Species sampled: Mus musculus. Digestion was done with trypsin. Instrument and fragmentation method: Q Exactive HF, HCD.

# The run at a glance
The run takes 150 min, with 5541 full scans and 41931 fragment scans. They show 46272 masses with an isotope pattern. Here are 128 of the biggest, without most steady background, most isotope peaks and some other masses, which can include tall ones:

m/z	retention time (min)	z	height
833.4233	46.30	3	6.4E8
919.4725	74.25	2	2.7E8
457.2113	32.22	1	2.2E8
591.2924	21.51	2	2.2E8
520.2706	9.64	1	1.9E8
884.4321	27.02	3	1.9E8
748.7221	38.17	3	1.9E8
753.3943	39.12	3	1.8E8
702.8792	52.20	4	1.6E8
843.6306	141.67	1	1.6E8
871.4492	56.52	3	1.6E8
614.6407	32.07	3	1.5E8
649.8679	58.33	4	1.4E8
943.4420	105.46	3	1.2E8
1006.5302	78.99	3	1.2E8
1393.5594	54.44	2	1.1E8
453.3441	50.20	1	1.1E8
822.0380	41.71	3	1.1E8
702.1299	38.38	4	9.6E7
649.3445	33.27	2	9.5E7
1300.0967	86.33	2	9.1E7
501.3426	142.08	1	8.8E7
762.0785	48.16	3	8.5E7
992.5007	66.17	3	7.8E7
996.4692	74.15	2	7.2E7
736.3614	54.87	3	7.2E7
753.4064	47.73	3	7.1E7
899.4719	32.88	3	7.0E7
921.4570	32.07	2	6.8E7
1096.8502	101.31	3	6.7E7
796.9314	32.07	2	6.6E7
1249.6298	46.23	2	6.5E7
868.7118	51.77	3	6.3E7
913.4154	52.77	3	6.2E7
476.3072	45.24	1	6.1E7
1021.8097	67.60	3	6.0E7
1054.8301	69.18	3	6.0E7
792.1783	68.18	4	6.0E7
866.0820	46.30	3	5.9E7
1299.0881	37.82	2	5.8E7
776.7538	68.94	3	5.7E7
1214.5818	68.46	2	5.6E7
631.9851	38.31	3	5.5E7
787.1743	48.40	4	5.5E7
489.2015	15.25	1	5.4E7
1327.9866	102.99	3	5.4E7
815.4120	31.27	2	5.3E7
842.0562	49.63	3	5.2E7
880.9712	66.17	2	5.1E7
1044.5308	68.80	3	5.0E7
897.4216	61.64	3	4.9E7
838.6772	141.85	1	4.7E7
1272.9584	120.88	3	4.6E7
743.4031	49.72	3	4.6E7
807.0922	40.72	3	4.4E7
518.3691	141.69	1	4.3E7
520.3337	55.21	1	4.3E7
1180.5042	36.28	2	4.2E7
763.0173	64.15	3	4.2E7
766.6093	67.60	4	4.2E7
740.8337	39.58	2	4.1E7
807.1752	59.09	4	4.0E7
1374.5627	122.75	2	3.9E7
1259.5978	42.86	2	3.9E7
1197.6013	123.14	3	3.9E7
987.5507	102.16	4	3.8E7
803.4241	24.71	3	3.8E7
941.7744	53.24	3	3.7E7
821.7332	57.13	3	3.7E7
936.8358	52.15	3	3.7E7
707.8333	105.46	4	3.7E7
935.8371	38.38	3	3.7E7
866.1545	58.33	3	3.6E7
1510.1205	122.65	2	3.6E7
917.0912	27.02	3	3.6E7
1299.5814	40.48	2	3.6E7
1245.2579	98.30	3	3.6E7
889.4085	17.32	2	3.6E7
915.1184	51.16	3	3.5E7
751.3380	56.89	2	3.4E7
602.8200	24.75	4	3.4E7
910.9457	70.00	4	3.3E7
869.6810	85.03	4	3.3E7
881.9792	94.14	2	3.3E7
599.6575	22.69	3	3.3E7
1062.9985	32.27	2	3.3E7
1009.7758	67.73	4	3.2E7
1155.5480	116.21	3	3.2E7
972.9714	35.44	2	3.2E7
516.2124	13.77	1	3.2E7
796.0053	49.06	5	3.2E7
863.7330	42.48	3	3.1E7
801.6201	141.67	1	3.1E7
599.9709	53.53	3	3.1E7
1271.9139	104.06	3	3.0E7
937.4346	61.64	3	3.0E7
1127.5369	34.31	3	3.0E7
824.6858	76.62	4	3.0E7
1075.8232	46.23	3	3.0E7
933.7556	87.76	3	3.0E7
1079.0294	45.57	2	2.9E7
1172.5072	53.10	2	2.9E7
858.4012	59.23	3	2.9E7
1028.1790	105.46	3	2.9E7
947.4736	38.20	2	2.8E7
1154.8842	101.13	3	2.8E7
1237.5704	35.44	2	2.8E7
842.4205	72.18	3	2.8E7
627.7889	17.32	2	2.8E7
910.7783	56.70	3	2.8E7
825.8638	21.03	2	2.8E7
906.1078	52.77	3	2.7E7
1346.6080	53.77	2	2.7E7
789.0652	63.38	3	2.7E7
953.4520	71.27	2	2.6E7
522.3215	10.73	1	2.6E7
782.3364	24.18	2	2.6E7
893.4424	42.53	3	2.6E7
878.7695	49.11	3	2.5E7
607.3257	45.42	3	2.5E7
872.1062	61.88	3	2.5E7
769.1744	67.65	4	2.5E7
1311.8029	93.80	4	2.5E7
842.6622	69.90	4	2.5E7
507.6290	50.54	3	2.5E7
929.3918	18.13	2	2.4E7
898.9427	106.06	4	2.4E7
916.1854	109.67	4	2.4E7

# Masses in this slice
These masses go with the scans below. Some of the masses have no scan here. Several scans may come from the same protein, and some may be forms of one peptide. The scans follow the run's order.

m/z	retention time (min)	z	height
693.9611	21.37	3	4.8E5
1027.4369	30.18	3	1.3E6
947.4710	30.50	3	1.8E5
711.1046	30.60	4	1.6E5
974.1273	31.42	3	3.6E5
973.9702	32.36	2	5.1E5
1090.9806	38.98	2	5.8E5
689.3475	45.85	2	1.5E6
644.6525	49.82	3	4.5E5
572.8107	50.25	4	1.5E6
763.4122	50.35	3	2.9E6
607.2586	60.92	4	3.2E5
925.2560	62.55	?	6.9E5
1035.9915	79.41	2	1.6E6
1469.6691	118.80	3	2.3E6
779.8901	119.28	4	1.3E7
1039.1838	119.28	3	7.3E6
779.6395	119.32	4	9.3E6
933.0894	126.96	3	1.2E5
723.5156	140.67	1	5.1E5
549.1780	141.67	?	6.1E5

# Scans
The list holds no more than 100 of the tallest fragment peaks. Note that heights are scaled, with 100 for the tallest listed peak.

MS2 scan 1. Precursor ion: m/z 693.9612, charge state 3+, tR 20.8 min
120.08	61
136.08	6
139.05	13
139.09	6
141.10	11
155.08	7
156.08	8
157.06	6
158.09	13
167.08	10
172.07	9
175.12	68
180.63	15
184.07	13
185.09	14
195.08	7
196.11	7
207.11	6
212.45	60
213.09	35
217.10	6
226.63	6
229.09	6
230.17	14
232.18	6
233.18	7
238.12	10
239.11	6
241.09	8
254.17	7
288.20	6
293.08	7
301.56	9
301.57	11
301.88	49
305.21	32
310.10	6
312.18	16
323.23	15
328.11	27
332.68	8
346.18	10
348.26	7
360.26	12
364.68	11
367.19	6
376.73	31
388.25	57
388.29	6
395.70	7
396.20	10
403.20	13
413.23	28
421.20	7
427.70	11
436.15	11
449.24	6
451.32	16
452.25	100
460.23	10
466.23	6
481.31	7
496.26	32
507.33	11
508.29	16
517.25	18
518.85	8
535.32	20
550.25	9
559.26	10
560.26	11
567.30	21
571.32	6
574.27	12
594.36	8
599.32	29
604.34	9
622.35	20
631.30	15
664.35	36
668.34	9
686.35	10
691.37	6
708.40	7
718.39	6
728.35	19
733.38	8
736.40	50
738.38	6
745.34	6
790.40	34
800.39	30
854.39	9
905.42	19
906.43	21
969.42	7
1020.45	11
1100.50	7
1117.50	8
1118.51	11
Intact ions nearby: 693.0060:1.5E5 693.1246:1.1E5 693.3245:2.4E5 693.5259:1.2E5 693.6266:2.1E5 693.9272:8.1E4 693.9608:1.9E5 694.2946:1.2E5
Ranking:
1. [TMTpro]-M[Oxidation]FES[Phospho]LDS[Phospho]SAT[Phospho]K[TMTpro] (50%)
2. [TMTpro]-M[Oxidation]FES[Phospho]LDS[Phospho]S[Phospho]ATK[TMTpro] (30%)
3. [TMTpro]-M[Oxidation]FESLDS[Phospho]S[Phospho]AT[Phospho]K[TMTpro] (5%)
4. [TMTpro]-M[Oxidation]FES[Phospho]LDSS[Phospho]AT[Phospho]K[TMTpro] (5%)
The fragments leave the site open.
Source protein: Coiled-coil domain-containing protein 32 (Ccdc32, Q8BS39)
Peak identities, assuming the first:
451.32 y1
790.40 y4
395.70 y4++
452.25 b1
599.32 b2
728.35 b3
686.35 y3-NH3
535.32 b2-CH4SO
571.32 a2
120.08 Imm-F
305.21 tag ion

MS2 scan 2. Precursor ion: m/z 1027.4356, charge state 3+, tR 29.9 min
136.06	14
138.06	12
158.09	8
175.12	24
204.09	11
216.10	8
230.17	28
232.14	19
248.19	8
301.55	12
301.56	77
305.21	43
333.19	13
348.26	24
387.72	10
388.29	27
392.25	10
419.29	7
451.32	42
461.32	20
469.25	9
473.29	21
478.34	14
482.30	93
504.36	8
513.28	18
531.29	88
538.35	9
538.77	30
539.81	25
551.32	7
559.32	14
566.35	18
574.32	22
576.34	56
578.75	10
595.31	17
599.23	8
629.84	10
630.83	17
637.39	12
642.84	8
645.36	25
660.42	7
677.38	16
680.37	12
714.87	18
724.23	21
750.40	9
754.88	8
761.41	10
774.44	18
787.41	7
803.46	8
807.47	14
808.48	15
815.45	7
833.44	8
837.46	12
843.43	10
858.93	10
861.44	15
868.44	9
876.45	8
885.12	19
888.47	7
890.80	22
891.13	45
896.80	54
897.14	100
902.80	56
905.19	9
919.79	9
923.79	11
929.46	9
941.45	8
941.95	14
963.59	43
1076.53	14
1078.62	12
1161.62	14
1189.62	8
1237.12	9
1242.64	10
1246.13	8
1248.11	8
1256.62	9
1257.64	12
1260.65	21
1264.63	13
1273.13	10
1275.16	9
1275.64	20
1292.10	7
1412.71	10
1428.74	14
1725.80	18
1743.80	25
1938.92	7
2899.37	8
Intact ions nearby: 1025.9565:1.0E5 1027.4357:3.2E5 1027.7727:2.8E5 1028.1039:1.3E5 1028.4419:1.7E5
Ranking:
1. [TMTpro]-RDSSES[Phospho]QLAS[Phospho]T[Phospho]ES[Phospho]DK[TMTpro]PTTGR (50%)
2. [TMTpro]-RDS[Phospho]SESQLAS[Phospho]T[Phospho]ES[Phospho]DK[TMTpro]PTTGR (25%)
3. [TMTpro]-RDSS[Phospho]ESQLAS[Phospho]T[Phospho]ES[Phospho]DK[TMTpro]PTTGR (15%)
The fragments leave the site open.
Source protein: Protein ARK2N (Ark2n, Q8BH50)
Peak identities, assuming the first:
175.12 y1
232.14 y2
333.19 y3
531.29 y5
963.59 y6
482.30 y6++
1078.62 y7
539.81 y7++
461.32 b1
576.34 b2
750.40 b4
158.09 y1-NH3
513.28 y5-H2O
473.29 y6-H2O++
574.32 y8-H3PO4++
559.32 b2-NH3
645.36 b3-H2O
861.44 b5-H2O
1076.53 b7-H3PO4
538.77 b7-H3PO4++
578.75 b7-H2O++
1189.62 b8-H3PO4
595.31 b8-H3PO4++
1260.65 b9-H3PO4
630.83 b9-H3PO4++
305.21 tag ion

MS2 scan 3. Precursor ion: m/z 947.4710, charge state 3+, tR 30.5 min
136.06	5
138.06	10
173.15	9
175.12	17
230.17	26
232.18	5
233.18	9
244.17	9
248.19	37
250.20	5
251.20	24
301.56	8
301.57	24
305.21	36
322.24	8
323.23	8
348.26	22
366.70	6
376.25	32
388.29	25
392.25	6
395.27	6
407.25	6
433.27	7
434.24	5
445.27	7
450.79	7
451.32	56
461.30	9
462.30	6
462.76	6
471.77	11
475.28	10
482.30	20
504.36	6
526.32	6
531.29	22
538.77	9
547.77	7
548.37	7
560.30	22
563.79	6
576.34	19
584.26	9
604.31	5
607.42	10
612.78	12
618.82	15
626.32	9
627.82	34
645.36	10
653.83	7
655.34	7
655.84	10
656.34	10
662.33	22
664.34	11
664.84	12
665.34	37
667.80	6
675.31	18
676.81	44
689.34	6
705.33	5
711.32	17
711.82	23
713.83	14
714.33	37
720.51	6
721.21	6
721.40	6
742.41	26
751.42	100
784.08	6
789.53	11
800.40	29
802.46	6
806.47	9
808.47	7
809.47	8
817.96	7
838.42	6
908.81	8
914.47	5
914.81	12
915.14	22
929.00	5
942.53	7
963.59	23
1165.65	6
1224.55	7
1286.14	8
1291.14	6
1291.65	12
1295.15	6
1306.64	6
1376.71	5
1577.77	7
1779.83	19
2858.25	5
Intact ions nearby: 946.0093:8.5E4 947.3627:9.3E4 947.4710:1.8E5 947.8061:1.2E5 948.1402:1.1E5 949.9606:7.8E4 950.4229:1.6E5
Ranking:
1. [TMTpro]-RDS[Phospho]SESQLASTESDK[TMTpro]PTTGR (40%)
2. [TMTpro]-RDSS[Phospho]ESQLASTESDK[TMTpro]PTTGR (40%)
The fragments leave the site open.
Source protein: Protein ARK2N (Ark2n, Q8BH50), if the peptide is right
Peak identities, assuming the first:
175.12 y1
434.24 y4
531.29 y5
963.59 y6
482.30 y6++
1165.65 y8
576.34 b2
645.36 b3-H3PO4
366.70 b4-H3PO4++
538.77 b7-H3PO4++
714.33 b10-H2O++
1577.77 b12-H3PO4
1779.83 b14-H3PO4
914.81 prec-H3PO4+++
305.21 tag ion
915.14 prec-H3PO4+++ iso1

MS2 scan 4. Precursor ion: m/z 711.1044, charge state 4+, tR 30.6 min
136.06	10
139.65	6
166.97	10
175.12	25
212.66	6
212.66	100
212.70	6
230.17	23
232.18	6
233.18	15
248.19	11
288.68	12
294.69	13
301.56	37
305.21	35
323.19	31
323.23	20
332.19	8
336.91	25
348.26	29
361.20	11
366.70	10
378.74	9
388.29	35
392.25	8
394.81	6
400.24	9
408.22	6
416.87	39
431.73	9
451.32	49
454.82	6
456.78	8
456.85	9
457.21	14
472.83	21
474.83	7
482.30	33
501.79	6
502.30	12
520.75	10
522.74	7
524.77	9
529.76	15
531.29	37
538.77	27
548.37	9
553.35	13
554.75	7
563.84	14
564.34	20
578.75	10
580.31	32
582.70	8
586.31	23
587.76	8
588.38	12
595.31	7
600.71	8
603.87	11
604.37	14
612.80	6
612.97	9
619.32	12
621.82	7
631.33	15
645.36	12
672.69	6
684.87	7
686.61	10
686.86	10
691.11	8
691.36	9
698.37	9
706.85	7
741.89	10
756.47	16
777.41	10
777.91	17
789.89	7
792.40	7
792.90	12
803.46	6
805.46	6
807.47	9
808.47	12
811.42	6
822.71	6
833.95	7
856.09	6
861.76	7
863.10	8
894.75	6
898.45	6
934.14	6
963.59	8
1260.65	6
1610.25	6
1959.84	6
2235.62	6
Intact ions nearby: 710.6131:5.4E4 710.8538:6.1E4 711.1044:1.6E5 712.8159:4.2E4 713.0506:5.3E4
Ranking:
1. [TMTpro]-RDS[Phospho]SESQLASTESDK[TMTpro]PTTGR selected as M+1 (80%)
2. [TMTpro]-RDSS[Phospho]ESQLASTESDK[TMTpro]PTTGR selected as M+1 (20%)
The fragments leave the site open.
Source protein: Protein ARK2N (Ark2n, Q8BH50)
Peak identities, assuming the first:
175.12 y1
531.29 y5
963.59 y6
482.30 y6++
698.37 y10++
741.89 y11++
777.41 y12++
833.95 y13++
288.68 b2++
587.76 b7++
645.36 b3-H3PO4
323.19 b3-H3PO4++
366.70 b4-H3PO4++
538.77 b7-H3PO4++
578.75 b7-H2O++
595.31 b8-H3PO4++
1260.65 b9-H3PO4
305.21 tag ion
777.91 y12++ iso1

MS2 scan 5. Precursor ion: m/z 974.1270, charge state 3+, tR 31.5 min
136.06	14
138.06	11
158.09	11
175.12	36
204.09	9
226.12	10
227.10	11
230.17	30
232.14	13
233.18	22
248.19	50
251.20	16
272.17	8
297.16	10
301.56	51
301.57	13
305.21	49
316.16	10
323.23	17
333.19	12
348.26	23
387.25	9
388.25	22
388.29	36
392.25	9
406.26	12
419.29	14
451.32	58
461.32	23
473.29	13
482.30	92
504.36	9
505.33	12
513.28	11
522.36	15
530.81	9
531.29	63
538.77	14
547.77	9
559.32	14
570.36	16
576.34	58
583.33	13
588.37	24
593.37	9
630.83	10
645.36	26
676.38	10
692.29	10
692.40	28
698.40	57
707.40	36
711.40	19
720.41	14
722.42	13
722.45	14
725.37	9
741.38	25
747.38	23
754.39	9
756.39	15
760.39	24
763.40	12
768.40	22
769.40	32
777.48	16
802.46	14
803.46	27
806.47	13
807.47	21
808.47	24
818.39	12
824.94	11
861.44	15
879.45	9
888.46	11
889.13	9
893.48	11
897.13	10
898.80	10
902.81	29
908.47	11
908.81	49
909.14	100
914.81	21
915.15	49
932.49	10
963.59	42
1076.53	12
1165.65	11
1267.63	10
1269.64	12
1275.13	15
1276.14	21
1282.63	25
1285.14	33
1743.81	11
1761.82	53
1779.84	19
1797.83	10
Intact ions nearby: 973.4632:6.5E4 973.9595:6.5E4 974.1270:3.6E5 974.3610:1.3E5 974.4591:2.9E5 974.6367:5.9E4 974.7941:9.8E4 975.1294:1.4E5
Ranking:
1. [TMTpro]-RDS[Phospho]SESQLAS[Phospho]TESDK[TMTpro]PTTGR (30%)
2. [TMTpro]-RDSSES[Phospho]QLAS[Phospho]TESDK[TMTpro]PTTGR (20%)
3. [TMTpro]-RDS[Phospho]SESQLAST[Phospho]ESDK[TMTpro]PTTGR (15%)
4. [TMTpro]-RDSSES[Phospho]QLAST[Phospho]ESDK[TMTpro]PTTGR (10%)
The fragments leave the site open.
Source protein: Protein ARK2N (Ark2n, Q8BH50), if the peptide is right
Peak identities, assuming the first:
175.12 y1
232.14 y2
333.19 y3
531.29 y5
963.59 y6
482.30 y6++
1165.65 y8
583.33 y8++
461.32 b1
576.34 b2
158.09 y1-NH3
316.16 y3-NH3
513.28 y5-H2O
473.29 y6-H2O++
530.81 y7-H2O++
768.40 y12-H3PO4++
824.94 y13-H3PO4++
932.49 y15-H3PO4++
559.32 b2-NH3
645.36 b3-H3PO4
861.44 b5-H3PO4
1076.53 b7-H3PO4
538.77 b7-H3PO4++
630.83 b9-H3PO4++
305.21 tag ion

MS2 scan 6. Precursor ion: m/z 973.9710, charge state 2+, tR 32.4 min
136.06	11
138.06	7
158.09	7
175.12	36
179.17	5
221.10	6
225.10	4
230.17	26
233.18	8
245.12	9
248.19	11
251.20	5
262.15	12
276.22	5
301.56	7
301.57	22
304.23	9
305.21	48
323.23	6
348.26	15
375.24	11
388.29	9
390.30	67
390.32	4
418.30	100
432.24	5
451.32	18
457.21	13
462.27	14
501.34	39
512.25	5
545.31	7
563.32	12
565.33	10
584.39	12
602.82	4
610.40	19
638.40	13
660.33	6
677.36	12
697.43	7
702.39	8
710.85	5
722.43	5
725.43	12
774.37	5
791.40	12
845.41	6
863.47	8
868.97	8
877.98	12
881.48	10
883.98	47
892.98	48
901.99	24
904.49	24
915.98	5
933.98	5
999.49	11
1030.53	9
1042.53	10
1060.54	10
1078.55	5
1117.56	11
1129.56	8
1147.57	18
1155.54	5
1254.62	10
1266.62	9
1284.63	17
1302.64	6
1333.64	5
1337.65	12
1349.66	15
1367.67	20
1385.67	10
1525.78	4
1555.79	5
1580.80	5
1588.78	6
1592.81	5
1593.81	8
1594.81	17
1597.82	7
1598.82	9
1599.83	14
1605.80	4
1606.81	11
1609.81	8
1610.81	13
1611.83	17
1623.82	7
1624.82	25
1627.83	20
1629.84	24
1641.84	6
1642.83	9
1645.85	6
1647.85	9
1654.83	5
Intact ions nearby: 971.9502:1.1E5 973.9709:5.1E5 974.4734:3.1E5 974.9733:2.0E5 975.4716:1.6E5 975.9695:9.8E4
Ranking:
1. [TMTpro]-LM[Oxidation]HS[Phospho]SSLNNTSISR (65%)
2. [TMTpro]-LM[Oxidation]HSSS[Phospho]LNNTSISR (20%)
3. [TMTpro]-LM[Oxidation]HSS[Phospho]SLNNTSISR (10%)
The fragments leave the site open.
Source protein: Phosphodiesterase (Pde4b, Q8VBU5)
Peak identities, assuming the first:
175.12 y1
262.15 y2
375.24 y3
462.27 y4
563.32 y5
677.36 y6
791.40 y7
904.49 y8
1078.55 y10
418.30 b1
565.33 b2
702.39 b3
158.09 y1-NH3
245.12 y2-NH3
545.31 y5-H2O
660.33 y6-NH3
774.37 y7-NH3
1060.54 y10-H2O
1147.57 y11-H3PO4
1284.63 y12-H3PO4
501.34 b2-CH4SO
638.40 b3-CH4SO
390.30 a1
305.21 tag ion

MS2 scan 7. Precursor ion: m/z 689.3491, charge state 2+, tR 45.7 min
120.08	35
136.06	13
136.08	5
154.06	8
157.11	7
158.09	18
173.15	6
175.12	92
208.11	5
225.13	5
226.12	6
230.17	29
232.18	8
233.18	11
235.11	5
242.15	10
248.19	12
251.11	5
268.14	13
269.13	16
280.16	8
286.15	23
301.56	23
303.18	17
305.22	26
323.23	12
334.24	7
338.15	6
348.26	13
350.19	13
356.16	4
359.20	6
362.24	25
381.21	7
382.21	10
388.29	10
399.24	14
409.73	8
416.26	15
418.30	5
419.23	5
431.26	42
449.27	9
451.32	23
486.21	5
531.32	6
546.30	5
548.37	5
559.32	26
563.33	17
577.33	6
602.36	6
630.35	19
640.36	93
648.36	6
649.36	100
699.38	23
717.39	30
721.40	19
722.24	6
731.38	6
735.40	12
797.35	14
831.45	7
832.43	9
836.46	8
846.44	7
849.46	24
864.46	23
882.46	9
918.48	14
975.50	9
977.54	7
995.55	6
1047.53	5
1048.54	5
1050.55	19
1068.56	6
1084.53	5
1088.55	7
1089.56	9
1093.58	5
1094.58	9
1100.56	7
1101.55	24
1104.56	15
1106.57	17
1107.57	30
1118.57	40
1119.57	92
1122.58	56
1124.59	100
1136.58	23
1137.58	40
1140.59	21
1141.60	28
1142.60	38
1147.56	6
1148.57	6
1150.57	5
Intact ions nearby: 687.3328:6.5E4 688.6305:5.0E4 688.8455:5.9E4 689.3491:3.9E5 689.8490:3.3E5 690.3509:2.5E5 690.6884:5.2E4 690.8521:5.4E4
Ranking:
1. [TMTpro]-GS[Phospho]QASFLQR (99%)
Source protein: Potassium/sodium hyperpolarization-activated cyclic nucleotide-gated channel 2 (Hcn2, O88703)
Peak identities:
175.12 y1
303.18 y2
416.26 y3
563.33 y4
721.40 y6
849.46 y7
362.24 b1
157.11 y1-H2O
158.09 y1-NH3
286.15 y2-NH3
399.24 y3-NH3
546.30 y4-NH3
831.45 y7-H2O
832.43 y7-NH3
918.48 y8-H3PO4
431.26 b2-H3PO4
559.32 b3-H3PO4
630.35 b4-H3PO4
717.39 b5-H3PO4
797.35 b5-H2O
864.46 b6-H3PO4
977.54 b7-H3PO4
334.24 a1
640.36 prec-H3PO4++
419.23 internal ASFL
120.08 Imm-F
305.22 tag ion

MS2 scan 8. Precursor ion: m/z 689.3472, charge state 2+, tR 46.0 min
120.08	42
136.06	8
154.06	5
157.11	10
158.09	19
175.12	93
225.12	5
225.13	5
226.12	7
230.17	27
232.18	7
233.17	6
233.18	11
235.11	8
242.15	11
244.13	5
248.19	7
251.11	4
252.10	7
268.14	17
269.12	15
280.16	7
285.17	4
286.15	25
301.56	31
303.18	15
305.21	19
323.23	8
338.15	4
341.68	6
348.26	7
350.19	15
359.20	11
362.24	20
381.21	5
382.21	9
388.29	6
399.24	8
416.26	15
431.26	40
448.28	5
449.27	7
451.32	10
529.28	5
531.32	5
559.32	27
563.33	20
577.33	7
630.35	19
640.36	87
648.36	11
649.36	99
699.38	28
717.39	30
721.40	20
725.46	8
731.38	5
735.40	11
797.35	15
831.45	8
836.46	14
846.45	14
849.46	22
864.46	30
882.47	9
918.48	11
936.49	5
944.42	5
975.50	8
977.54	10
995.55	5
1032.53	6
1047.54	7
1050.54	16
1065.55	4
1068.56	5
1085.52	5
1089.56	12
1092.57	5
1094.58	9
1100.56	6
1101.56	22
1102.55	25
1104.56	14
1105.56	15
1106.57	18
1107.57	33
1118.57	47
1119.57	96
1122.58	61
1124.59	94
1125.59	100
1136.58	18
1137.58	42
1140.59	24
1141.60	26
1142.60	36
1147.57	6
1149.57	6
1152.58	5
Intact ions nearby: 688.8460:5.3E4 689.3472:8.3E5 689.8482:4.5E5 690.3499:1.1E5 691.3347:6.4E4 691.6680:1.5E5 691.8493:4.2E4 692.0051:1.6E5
The same precursor as scan 7 and at about the same time. Shared peaks include scan 7's b1, y1, y2, y3, y4, y6 and y7.
Ranking:
1. [TMTpro]-GS[Phospho]QASFLQR (98%)
Source protein: Potassium/sodium hyperpolarization-activated cyclic nucleotide-gated channel 2 (Hcn2, O88703)
Peak identities:
175.12 y1
303.18 y2
416.26 y3
563.33 y4
721.40 y6
849.46 y7
362.24 b1
157.11 y1-H2O
158.09 y1-NH3
285.17 y2-H2O
286.15 y2-NH3
399.24 y3-NH3
831.45 y7-H2O
918.48 y8-H3PO4
431.26 b2-H3PO4
559.32 b3-H3PO4
630.35 b4-H3PO4
717.39 b5-H3PO4
797.35 b5-H2O
864.46 b6-H3PO4
944.42 b6-H2O
977.54 b7-H3PO4
640.36 prec-H3PO4++
120.08 Imm-F
305.21 tag ion

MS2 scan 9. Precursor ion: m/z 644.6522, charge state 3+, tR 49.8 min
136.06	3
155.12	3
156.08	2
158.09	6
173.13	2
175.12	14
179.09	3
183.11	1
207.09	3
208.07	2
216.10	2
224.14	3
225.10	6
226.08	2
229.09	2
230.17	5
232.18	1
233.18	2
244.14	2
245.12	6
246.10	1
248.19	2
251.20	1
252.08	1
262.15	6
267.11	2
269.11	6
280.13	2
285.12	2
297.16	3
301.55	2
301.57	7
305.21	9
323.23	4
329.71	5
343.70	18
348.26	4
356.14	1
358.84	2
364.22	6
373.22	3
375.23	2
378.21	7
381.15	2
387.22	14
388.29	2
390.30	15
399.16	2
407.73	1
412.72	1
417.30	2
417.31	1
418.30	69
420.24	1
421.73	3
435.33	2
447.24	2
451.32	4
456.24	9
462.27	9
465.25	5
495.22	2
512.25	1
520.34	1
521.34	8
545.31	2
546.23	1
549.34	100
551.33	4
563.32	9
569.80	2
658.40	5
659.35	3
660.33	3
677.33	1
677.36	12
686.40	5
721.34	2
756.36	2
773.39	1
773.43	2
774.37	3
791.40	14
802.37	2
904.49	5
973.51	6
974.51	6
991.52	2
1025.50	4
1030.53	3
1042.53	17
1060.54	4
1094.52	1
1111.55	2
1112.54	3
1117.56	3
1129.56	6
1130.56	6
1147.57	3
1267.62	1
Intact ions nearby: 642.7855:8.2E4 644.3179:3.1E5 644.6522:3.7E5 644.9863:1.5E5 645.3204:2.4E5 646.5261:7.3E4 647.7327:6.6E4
Ranking:
1. [TMTpro]-LMHSS[Phospho]SLNNTSISR selected as M+1 (95%)
Source protein: Phosphodiesterase (Pde4b, Q8VBU5)
Peak identities:
175.12 y1
262.15 y2
375.23 y3
462.27 y4
563.32 y5
677.36 y6
791.40 y7
904.49 y8
991.52 y9
418.30 b1
549.34 b2
686.40 b3
343.70 b3++
773.43 b4
387.22 b4++
158.09 y1-NH3
244.14 y2-H2O
245.12 y2-NH3
545.31 y5-H2O
659.35 y6-H2O
660.33 y6-NH3
773.39 y7-H2O
774.37 y7-NH3
973.51 y9-H2O
1060.54 y10-H3PO4
1147.57 y11-H3PO4
378.21 b4-H2O++
421.73 b5-H3PO4++
465.25 b6-H3PO4++
390.30 a1
521.34 a2
658.40 a3
207.09 internal HS-H2O
216.10 internal NT
225.10 internal HS
229.09 internal NN
269.11 internal MH
356.14 internal MHS
305.21 tag ion
974.51 y9-H2O iso1

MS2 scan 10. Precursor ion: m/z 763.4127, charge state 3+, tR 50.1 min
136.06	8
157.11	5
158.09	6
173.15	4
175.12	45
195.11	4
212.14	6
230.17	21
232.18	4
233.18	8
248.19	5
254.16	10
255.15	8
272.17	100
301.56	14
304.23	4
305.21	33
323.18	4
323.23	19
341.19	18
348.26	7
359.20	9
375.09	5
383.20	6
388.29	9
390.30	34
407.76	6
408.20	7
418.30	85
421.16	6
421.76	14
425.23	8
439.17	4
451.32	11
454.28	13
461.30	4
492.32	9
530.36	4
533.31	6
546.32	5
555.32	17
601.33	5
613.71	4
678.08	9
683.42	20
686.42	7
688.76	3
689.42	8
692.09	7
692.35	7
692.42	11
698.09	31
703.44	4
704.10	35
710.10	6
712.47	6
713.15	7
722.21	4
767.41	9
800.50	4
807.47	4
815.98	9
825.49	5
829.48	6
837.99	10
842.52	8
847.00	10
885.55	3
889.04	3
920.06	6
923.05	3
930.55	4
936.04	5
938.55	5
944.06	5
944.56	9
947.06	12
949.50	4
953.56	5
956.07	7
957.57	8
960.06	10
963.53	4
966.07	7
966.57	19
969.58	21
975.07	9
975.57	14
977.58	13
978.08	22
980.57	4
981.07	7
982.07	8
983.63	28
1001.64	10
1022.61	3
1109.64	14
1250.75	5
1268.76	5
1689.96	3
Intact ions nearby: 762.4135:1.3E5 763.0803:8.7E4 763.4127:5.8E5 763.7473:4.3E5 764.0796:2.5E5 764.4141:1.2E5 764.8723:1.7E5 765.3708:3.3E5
Ranking:
1. [TMTpro]-LPGNRPTS[Phospho]PK[TMTpro]IS[Phospho]PR (98%)
Source protein: Phosphodiesterase (Pde4b, Q8VBU5)
Peak identities:
175.12 y1
272.17 y2
439.17 y3
418.30 b1
686.42 b4
842.52 b5
421.76 b5++
157.11 y1-H2O
158.09 y1-NH3
254.16 y2-H2O
255.15 y2-NH3
341.19 y3-H3PO4
421.16 y3-H2O
454.28 y4-H3PO4
983.63 y6-H3PO4
492.32 y6-H3PO4++
825.49 b5-NH3
1022.61 b7-H2O
1109.64 b8-H3PO4
555.32 b8-H3PO4++
390.30 a1
425.23 internal PGNR
305.21 tag ion

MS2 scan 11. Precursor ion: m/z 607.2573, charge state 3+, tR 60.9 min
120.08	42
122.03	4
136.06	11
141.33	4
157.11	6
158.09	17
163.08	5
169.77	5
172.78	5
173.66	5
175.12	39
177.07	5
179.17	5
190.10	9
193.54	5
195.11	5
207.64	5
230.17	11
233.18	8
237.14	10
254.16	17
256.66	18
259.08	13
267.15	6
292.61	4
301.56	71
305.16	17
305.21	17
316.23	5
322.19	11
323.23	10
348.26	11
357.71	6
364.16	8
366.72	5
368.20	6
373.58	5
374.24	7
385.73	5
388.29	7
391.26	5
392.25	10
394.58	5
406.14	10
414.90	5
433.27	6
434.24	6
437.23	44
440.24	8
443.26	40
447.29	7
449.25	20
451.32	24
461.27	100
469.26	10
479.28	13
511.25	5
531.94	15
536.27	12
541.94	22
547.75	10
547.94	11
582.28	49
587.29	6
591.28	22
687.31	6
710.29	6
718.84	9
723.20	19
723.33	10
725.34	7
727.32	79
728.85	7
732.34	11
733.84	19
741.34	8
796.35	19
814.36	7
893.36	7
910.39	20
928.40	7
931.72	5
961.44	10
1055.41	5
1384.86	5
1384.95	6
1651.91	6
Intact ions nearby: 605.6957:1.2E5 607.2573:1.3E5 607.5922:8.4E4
Ranking:
1. [+304.2071]-SS[+79.9663]PRNS[+79.9663]PC[+58.0055]FFR (90%)
Source protein: Phosphodiesterase (Pde4b, Q8VBU5)
Peak identities:
175.12 y1
322.19 y2
469.26 y3
727.32 y5
364.16 y5++
392.25 b1
157.11 y1-H2O
158.09 y1-NH3
305.16 y2-NH3
710.29 y5-NH3
796.35 y6-H3PO4
910.39 y7-H3PO4
582.28 y9-H3PO4++
461.27 b2-H3PO4
357.71 b4-H3PO4++
368.20 internal PRN
406.14 internal PC[+58.0055]F
120.08 Imm-F
305.21 tag ion

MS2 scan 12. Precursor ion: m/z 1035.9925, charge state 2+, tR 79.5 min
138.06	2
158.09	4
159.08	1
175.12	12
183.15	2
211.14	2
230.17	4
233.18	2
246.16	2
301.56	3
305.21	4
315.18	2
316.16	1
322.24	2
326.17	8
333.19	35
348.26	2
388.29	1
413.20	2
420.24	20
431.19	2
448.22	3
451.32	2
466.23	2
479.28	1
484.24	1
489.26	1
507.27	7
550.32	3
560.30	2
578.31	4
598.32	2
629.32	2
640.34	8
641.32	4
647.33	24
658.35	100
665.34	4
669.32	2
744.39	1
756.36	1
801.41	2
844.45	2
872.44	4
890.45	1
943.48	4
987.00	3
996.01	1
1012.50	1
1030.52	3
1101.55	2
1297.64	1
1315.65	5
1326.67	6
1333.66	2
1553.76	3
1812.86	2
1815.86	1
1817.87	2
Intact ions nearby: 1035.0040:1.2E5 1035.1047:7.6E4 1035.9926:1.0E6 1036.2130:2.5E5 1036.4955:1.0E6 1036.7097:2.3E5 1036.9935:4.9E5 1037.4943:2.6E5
Ranking:
1. [TMTpro]-DSAS[Phospho]PGAASGLDPLDSAR (98%)
Source protein: Potassium/sodium hyperpolarization-activated cyclic nucleotide-gated channel 2 (Hcn2, O88703)
Peak identities:
175.12 y1
246.16 y2
333.19 y3
448.22 y4
658.35 y6
943.48 y9
1030.52 y10
1101.55 y11
1326.67 y14
420.24 b1
507.27 b2
578.31 b3
158.09 y1-NH3
315.18 y3-H2O
316.16 y3-NH3
431.19 y4-NH3
640.34 y6-H2O
641.32 y6-NH3
756.36 y7-NH3
1012.50 y10-H2O
1553.76 y17-H3PO4
489.26 b2-H2O
560.30 b3-H2O
647.33 b4-H3PO4
744.39 b5-H3PO4
801.41 b6-H3PO4
872.44 b7-H3PO4
1315.65 b12-H3PO4
479.28 a2
550.32 a3
987.00 prec-H3PO4++
159.08 internal SA
183.15 internal PL-CO
211.14 internal PL
326.17 internal LDP
413.20 internal PLDS
484.24 internal PLDSA
305.21 tag ion

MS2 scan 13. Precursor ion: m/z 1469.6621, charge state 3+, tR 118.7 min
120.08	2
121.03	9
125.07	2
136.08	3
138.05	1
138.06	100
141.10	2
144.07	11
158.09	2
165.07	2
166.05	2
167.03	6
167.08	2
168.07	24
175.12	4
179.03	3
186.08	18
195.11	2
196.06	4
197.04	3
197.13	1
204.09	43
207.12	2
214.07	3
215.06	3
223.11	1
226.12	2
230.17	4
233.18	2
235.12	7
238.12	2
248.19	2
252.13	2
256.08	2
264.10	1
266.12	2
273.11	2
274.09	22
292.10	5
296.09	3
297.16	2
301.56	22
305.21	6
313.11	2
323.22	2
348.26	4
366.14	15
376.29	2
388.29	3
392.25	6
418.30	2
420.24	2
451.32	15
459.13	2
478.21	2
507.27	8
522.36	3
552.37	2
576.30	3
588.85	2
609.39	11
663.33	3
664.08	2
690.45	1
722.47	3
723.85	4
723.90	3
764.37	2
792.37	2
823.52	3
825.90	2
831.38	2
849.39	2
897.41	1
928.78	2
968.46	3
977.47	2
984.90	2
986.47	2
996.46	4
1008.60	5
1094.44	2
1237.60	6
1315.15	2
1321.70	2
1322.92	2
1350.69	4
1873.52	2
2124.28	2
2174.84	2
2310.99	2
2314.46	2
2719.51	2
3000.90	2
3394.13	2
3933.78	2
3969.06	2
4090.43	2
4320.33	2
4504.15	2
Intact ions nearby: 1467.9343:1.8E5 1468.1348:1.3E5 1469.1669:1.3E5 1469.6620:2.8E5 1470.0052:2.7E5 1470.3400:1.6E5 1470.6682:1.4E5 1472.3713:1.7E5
Ranking:
1. [TMTpro]-SDS[Phospho]SEGFLQLPHQDS[Phospho]QDSSSVGSN[Deamidated]SLEDGQTLGTK[TMTpro] (20%)
2. [TMTpro]-SDS[Phospho]SEGFLQLPHQDSQDSSSVGSNS[Phospho]LEDGQTLGTK[TMTpro] selected as M+1 (10%)
3. [TMTpro]-SDS[Phospho]SEGFLQLPHQDSQDSSSVGS[Phospho]NSLEDGQTLGTK[TMTpro] selected as M+1 (5%)
4. [TMTpro]-SDS[Phospho]SEGFLQLPHQDSQDSSS[Phospho]VGSNSLEDGQTLGTK[TMTpro] selected as M+1 (5%)
Source protein: Girdin (Ccdc88a, Q5SNZ0), if the peptide is right
Peak identities, assuming the first:
451.32 y1
552.37 y2
609.39 y3
722.47 y4
823.52 y5
1008.60 y7
392.25 b1
507.27 b2
1094.44 b7
576.30 b3-H3PO4
663.33 b4-H3PO4
792.37 b5-H3PO4
849.39 b6-H3PO4
996.46 b7-H3PO4
1237.60 b9-H3PO4
1350.69 b10-H3PO4
897.41 b13-NH3++
120.08 Imm-F
305.21 tag ion

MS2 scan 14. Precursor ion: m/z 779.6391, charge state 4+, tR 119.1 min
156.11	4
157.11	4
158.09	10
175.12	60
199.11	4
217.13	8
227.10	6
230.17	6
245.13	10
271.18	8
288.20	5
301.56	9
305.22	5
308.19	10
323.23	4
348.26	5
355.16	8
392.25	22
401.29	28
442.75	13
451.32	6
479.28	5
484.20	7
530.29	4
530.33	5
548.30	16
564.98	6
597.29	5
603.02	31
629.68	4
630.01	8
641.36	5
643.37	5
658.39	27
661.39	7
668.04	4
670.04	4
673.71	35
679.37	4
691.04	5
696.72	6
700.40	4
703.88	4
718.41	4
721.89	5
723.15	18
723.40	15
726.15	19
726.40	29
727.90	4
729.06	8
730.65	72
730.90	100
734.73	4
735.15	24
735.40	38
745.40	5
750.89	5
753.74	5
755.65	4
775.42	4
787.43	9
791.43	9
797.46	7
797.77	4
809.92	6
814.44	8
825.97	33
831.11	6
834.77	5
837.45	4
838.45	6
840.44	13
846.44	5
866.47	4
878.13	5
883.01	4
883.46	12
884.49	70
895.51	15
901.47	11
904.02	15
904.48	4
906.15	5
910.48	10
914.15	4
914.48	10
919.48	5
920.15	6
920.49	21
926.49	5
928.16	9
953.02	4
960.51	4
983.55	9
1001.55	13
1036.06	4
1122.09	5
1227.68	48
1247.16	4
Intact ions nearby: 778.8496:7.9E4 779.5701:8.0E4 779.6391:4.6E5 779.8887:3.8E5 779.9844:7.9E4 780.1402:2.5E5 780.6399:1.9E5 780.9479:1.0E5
Ranking:
1. [TMTpro]-SSS[Phospho]LGNS[Phospho]PDRGPLRPFVPEQELLR (95%)
Source protein: Alpha-tubulin N-acetyltransferase 1 (Atat1, Q8K341)
Peak identities:
175.12 y1
288.20 y2
401.29 y3
530.33 y4
658.39 y5
787.43 y6
884.49 y7
442.75 y7++
983.55 y8
1227.68 y10
797.46 y13++
825.97 y14++
904.02 y15++
603.02 y15+++
641.36 y16+++
673.71 y17+++
392.25 b1
479.28 b2
157.11 y1-H2O
158.09 y1-NH3
271.18 y2-NH3
895.51 y15-NH3++
953.02 y16-NH3++
1001.55 y17-NH3++
548.30 b3-H3PO4
661.39 b4-H3PO4
718.41 b5-H3PO4
199.11 internal PE-CO
217.13 internal PF-CO
227.10 internal PE
245.13 internal PF
355.16 internal PEQ
484.20 internal PEQE
597.29 internal PEQEL
305.22 tag ion

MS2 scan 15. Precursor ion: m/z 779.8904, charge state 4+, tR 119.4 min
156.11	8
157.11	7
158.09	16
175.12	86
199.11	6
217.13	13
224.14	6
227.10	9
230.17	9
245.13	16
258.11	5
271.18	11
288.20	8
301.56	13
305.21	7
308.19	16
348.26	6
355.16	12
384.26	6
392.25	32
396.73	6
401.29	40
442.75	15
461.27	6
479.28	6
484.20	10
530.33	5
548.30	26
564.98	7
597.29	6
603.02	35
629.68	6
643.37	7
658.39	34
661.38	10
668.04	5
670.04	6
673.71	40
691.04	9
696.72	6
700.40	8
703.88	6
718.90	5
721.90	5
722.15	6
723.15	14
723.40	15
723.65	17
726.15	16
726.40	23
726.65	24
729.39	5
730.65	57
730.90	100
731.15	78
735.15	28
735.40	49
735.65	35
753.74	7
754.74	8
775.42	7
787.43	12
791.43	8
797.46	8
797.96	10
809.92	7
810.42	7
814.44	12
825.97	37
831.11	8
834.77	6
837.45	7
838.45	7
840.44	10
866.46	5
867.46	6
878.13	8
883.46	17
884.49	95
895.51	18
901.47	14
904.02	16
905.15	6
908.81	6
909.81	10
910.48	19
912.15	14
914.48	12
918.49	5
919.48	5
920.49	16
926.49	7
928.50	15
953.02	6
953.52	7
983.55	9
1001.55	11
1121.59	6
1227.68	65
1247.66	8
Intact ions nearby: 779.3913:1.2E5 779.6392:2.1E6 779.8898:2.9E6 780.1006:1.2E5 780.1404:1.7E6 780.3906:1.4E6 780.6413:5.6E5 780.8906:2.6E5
Ranking:
1. [TMTpro]-SSS[Phospho]LGNS[Phospho]PDRGPLRPFVPEQELLR selected as M+1 (90%)
2. [TMTpro]-SS[Phospho]SLGNS[Phospho]PDRGPLRPFVPEQELLR selected as M+1 (5%)
The fragments leave the site open.
Source protein: Alpha-tubulin N-acetyltransferase 1 (Atat1, Q8K341)
Peak identities, assuming the first:
175.12 y1
288.20 y2
401.29 y3
530.33 y4
658.39 y5
787.43 y6
884.49 y7
442.75 y7++
983.55 y8
1227.68 y10
797.46 y13++
825.97 y14++
904.02 y15++
603.02 y15+++
673.71 y17+++
392.25 b1
479.28 b2
157.11 y1-H2O
158.09 y1-NH3
271.18 y2-NH3
384.26 y3-NH3
867.46 y7-NH3
895.51 y15-NH3++
953.02 y16-NH3++
1001.55 y17-NH3++
461.27 b2-H2O
548.30 b3-H3PO4
661.38 b4-H3PO4
199.11 internal PE-CO
217.13 internal PF-CO
227.10 internal PE
245.13 internal PF
258.11 internal EQ
355.16 internal PEQ
484.20 internal PEQE
597.29 internal PEQEL
305.21 tag ion
797.96 y13++ iso1
953.52 y16-NH3++ iso1

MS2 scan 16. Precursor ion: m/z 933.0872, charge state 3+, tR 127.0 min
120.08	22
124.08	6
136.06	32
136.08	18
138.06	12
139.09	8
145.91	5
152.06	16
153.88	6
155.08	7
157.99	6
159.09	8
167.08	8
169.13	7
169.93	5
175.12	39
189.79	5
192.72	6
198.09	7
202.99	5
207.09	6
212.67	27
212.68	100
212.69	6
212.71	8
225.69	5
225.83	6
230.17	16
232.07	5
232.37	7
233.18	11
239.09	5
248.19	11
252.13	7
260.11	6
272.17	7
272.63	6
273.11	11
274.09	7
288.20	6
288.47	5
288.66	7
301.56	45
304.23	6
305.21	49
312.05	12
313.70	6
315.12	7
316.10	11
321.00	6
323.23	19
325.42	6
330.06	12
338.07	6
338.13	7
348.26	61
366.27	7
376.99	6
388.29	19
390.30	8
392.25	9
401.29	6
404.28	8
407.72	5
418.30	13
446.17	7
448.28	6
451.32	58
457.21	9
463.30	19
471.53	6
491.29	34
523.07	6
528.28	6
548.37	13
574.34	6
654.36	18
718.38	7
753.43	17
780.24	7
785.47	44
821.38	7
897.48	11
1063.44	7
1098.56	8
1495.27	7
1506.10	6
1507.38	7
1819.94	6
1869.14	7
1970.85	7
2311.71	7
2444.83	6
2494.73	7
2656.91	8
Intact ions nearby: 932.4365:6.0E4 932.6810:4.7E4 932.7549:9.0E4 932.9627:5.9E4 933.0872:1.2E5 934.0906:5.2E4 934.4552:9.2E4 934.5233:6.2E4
Ranking:
1. [TMTpro]-WYVGSQS[Phospho]PSSHDS[Phospho]EPWTILR selected as M+1 (25%)
2. [TMTpro]-WYVGSQSPSS[Phospho]HDS[Phospho]EPWTILR selected as M+1 (15%)
3. [TMTpro]-WYVGSQS[Phospho]PSS[Phospho]HDSEPWTILR selected as M+1 (15%)
4. [TMTpro]-WYVGSQS[Phospho]PS[Phospho]SHDSEPWTILR selected as M+1 (10%)
The fragments leave the site open.
Source protein: Calmodulin-regulated spectrin-associated protein 1 (Camsap1, A2AHC3), if the peptide is right
Peak identities, assuming the first:
175.12 y1
288.20 y2
401.29 y3
785.47 y6
491.29 b1
654.36 b2
753.43 b3
897.48 b5
1098.56 y9-H3PO4
1063.44 y18-NH3++
463.30 a1
136.08 Imm-Y
159.09 Imm-W
305.21 tag ion

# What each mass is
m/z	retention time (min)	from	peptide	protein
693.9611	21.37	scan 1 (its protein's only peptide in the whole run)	[TMTpro]-M[Oxidation]FES[Phospho]LDS[Phospho]SAT[Phospho]K[TMTpro] (site uncertain)	Ccdc32 (rests on one peptide)
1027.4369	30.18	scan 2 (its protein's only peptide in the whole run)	[TMTpro]-RDSSES[Phospho]QLAS[Phospho]T[Phospho]ES[Phospho]DK[TMTpro]PTTGR (site uncertain)	Ark2n (rests on one peptide)
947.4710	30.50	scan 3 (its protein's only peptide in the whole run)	[TMTpro]-RDS[Phospho]SESQLASTESDK[TMTpro]PTTGR (only a guess)	Ark2n, if the peptide is right (rests on one peptide)
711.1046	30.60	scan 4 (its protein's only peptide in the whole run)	[TMTpro]-RDS[Phospho]SESQLASTESDK[TMTpro]PTTGR selected as M+1 (site uncertain)	Ark2n (rests on one peptide)
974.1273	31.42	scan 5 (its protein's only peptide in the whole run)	[TMTpro]-RDS[Phospho]SESQLAS[Phospho]TESDK[TMTpro]PTTGR (only a guess)	Ark2n, if the peptide is right (rests on one peptide)
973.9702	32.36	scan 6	[TMTpro]-LM[Oxidation]HS[Phospho]SSLNNTSISR (site uncertain)	Pde4b
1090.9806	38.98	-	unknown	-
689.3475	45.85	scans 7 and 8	[TMTpro]-GS[Phospho]QASFLQR	Hcn2
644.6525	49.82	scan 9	[TMTpro]-LMHSS[Phospho]SLNNTSISR selected as M+1	Pde4b
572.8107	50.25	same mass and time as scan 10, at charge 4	[TMTpro]-LPGNRPTS[Phospho]PK[TMTpro]IS[Phospho]PR	Pde4b
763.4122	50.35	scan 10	[TMTpro]-LPGNRPTS[Phospho]PK[TMTpro]IS[Phospho]PR	Pde4b
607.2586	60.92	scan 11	[+304.2071]-SS[+79.9663]PRNS[+79.9663]PC[+58.0055]FFR	Pde4b
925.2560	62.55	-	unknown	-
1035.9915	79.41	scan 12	[TMTpro]-DSAS[Phospho]PGAASGLDPLDSAR	Hcn2
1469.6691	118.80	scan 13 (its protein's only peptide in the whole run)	[TMTpro]-SDS[Phospho]SEGFLQLPHQDS[Phospho]QDSSSVGSN[Deamidated]SLEDGQTLGTK[TMTpro] (only a guess)	Ccdc88a, if the peptide is right (rests on one peptide)
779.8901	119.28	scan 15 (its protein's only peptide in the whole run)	[TMTpro]-SSS[Phospho]LGNS[Phospho]PDRGPLRPFVPEQELLR selected as M+1 (site uncertain)	Atat1 (rests on one peptide)
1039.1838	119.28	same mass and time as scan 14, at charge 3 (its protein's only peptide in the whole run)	[TMTpro]-SSS[Phospho]LGNS[Phospho]PDRGPLRPFVPEQELLR	Atat1 (rests on one peptide)
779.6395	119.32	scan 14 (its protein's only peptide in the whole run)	[TMTpro]-SSS[Phospho]LGNS[Phospho]PDRGPLRPFVPEQELLR	Atat1 (rests on one peptide)
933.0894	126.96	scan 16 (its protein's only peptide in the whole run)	[TMTpro]-WYVGSQS[Phospho]PSSHDS[Phospho]EPWTILR selected as M+1 (only a guess)	Camsap1, if the peptide is right (rests on one peptide)
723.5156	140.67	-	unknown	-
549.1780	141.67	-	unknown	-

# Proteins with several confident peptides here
- Scans 6, 9, 10 and 11: 3 peptides of Phosphodiesterase (Pde4b, Q8VBU5). These scans cover residues 35-59 and 299-312 of its 721 residues.
- Scans 7, 8 and 12: 2 peptides of Potassium/sodium hyperpolarization-activated cyclic nucleotide-gated channel 2 (Hcn2, O88703). These scans cover residues 130-138 and 839-856 of its 863 residues.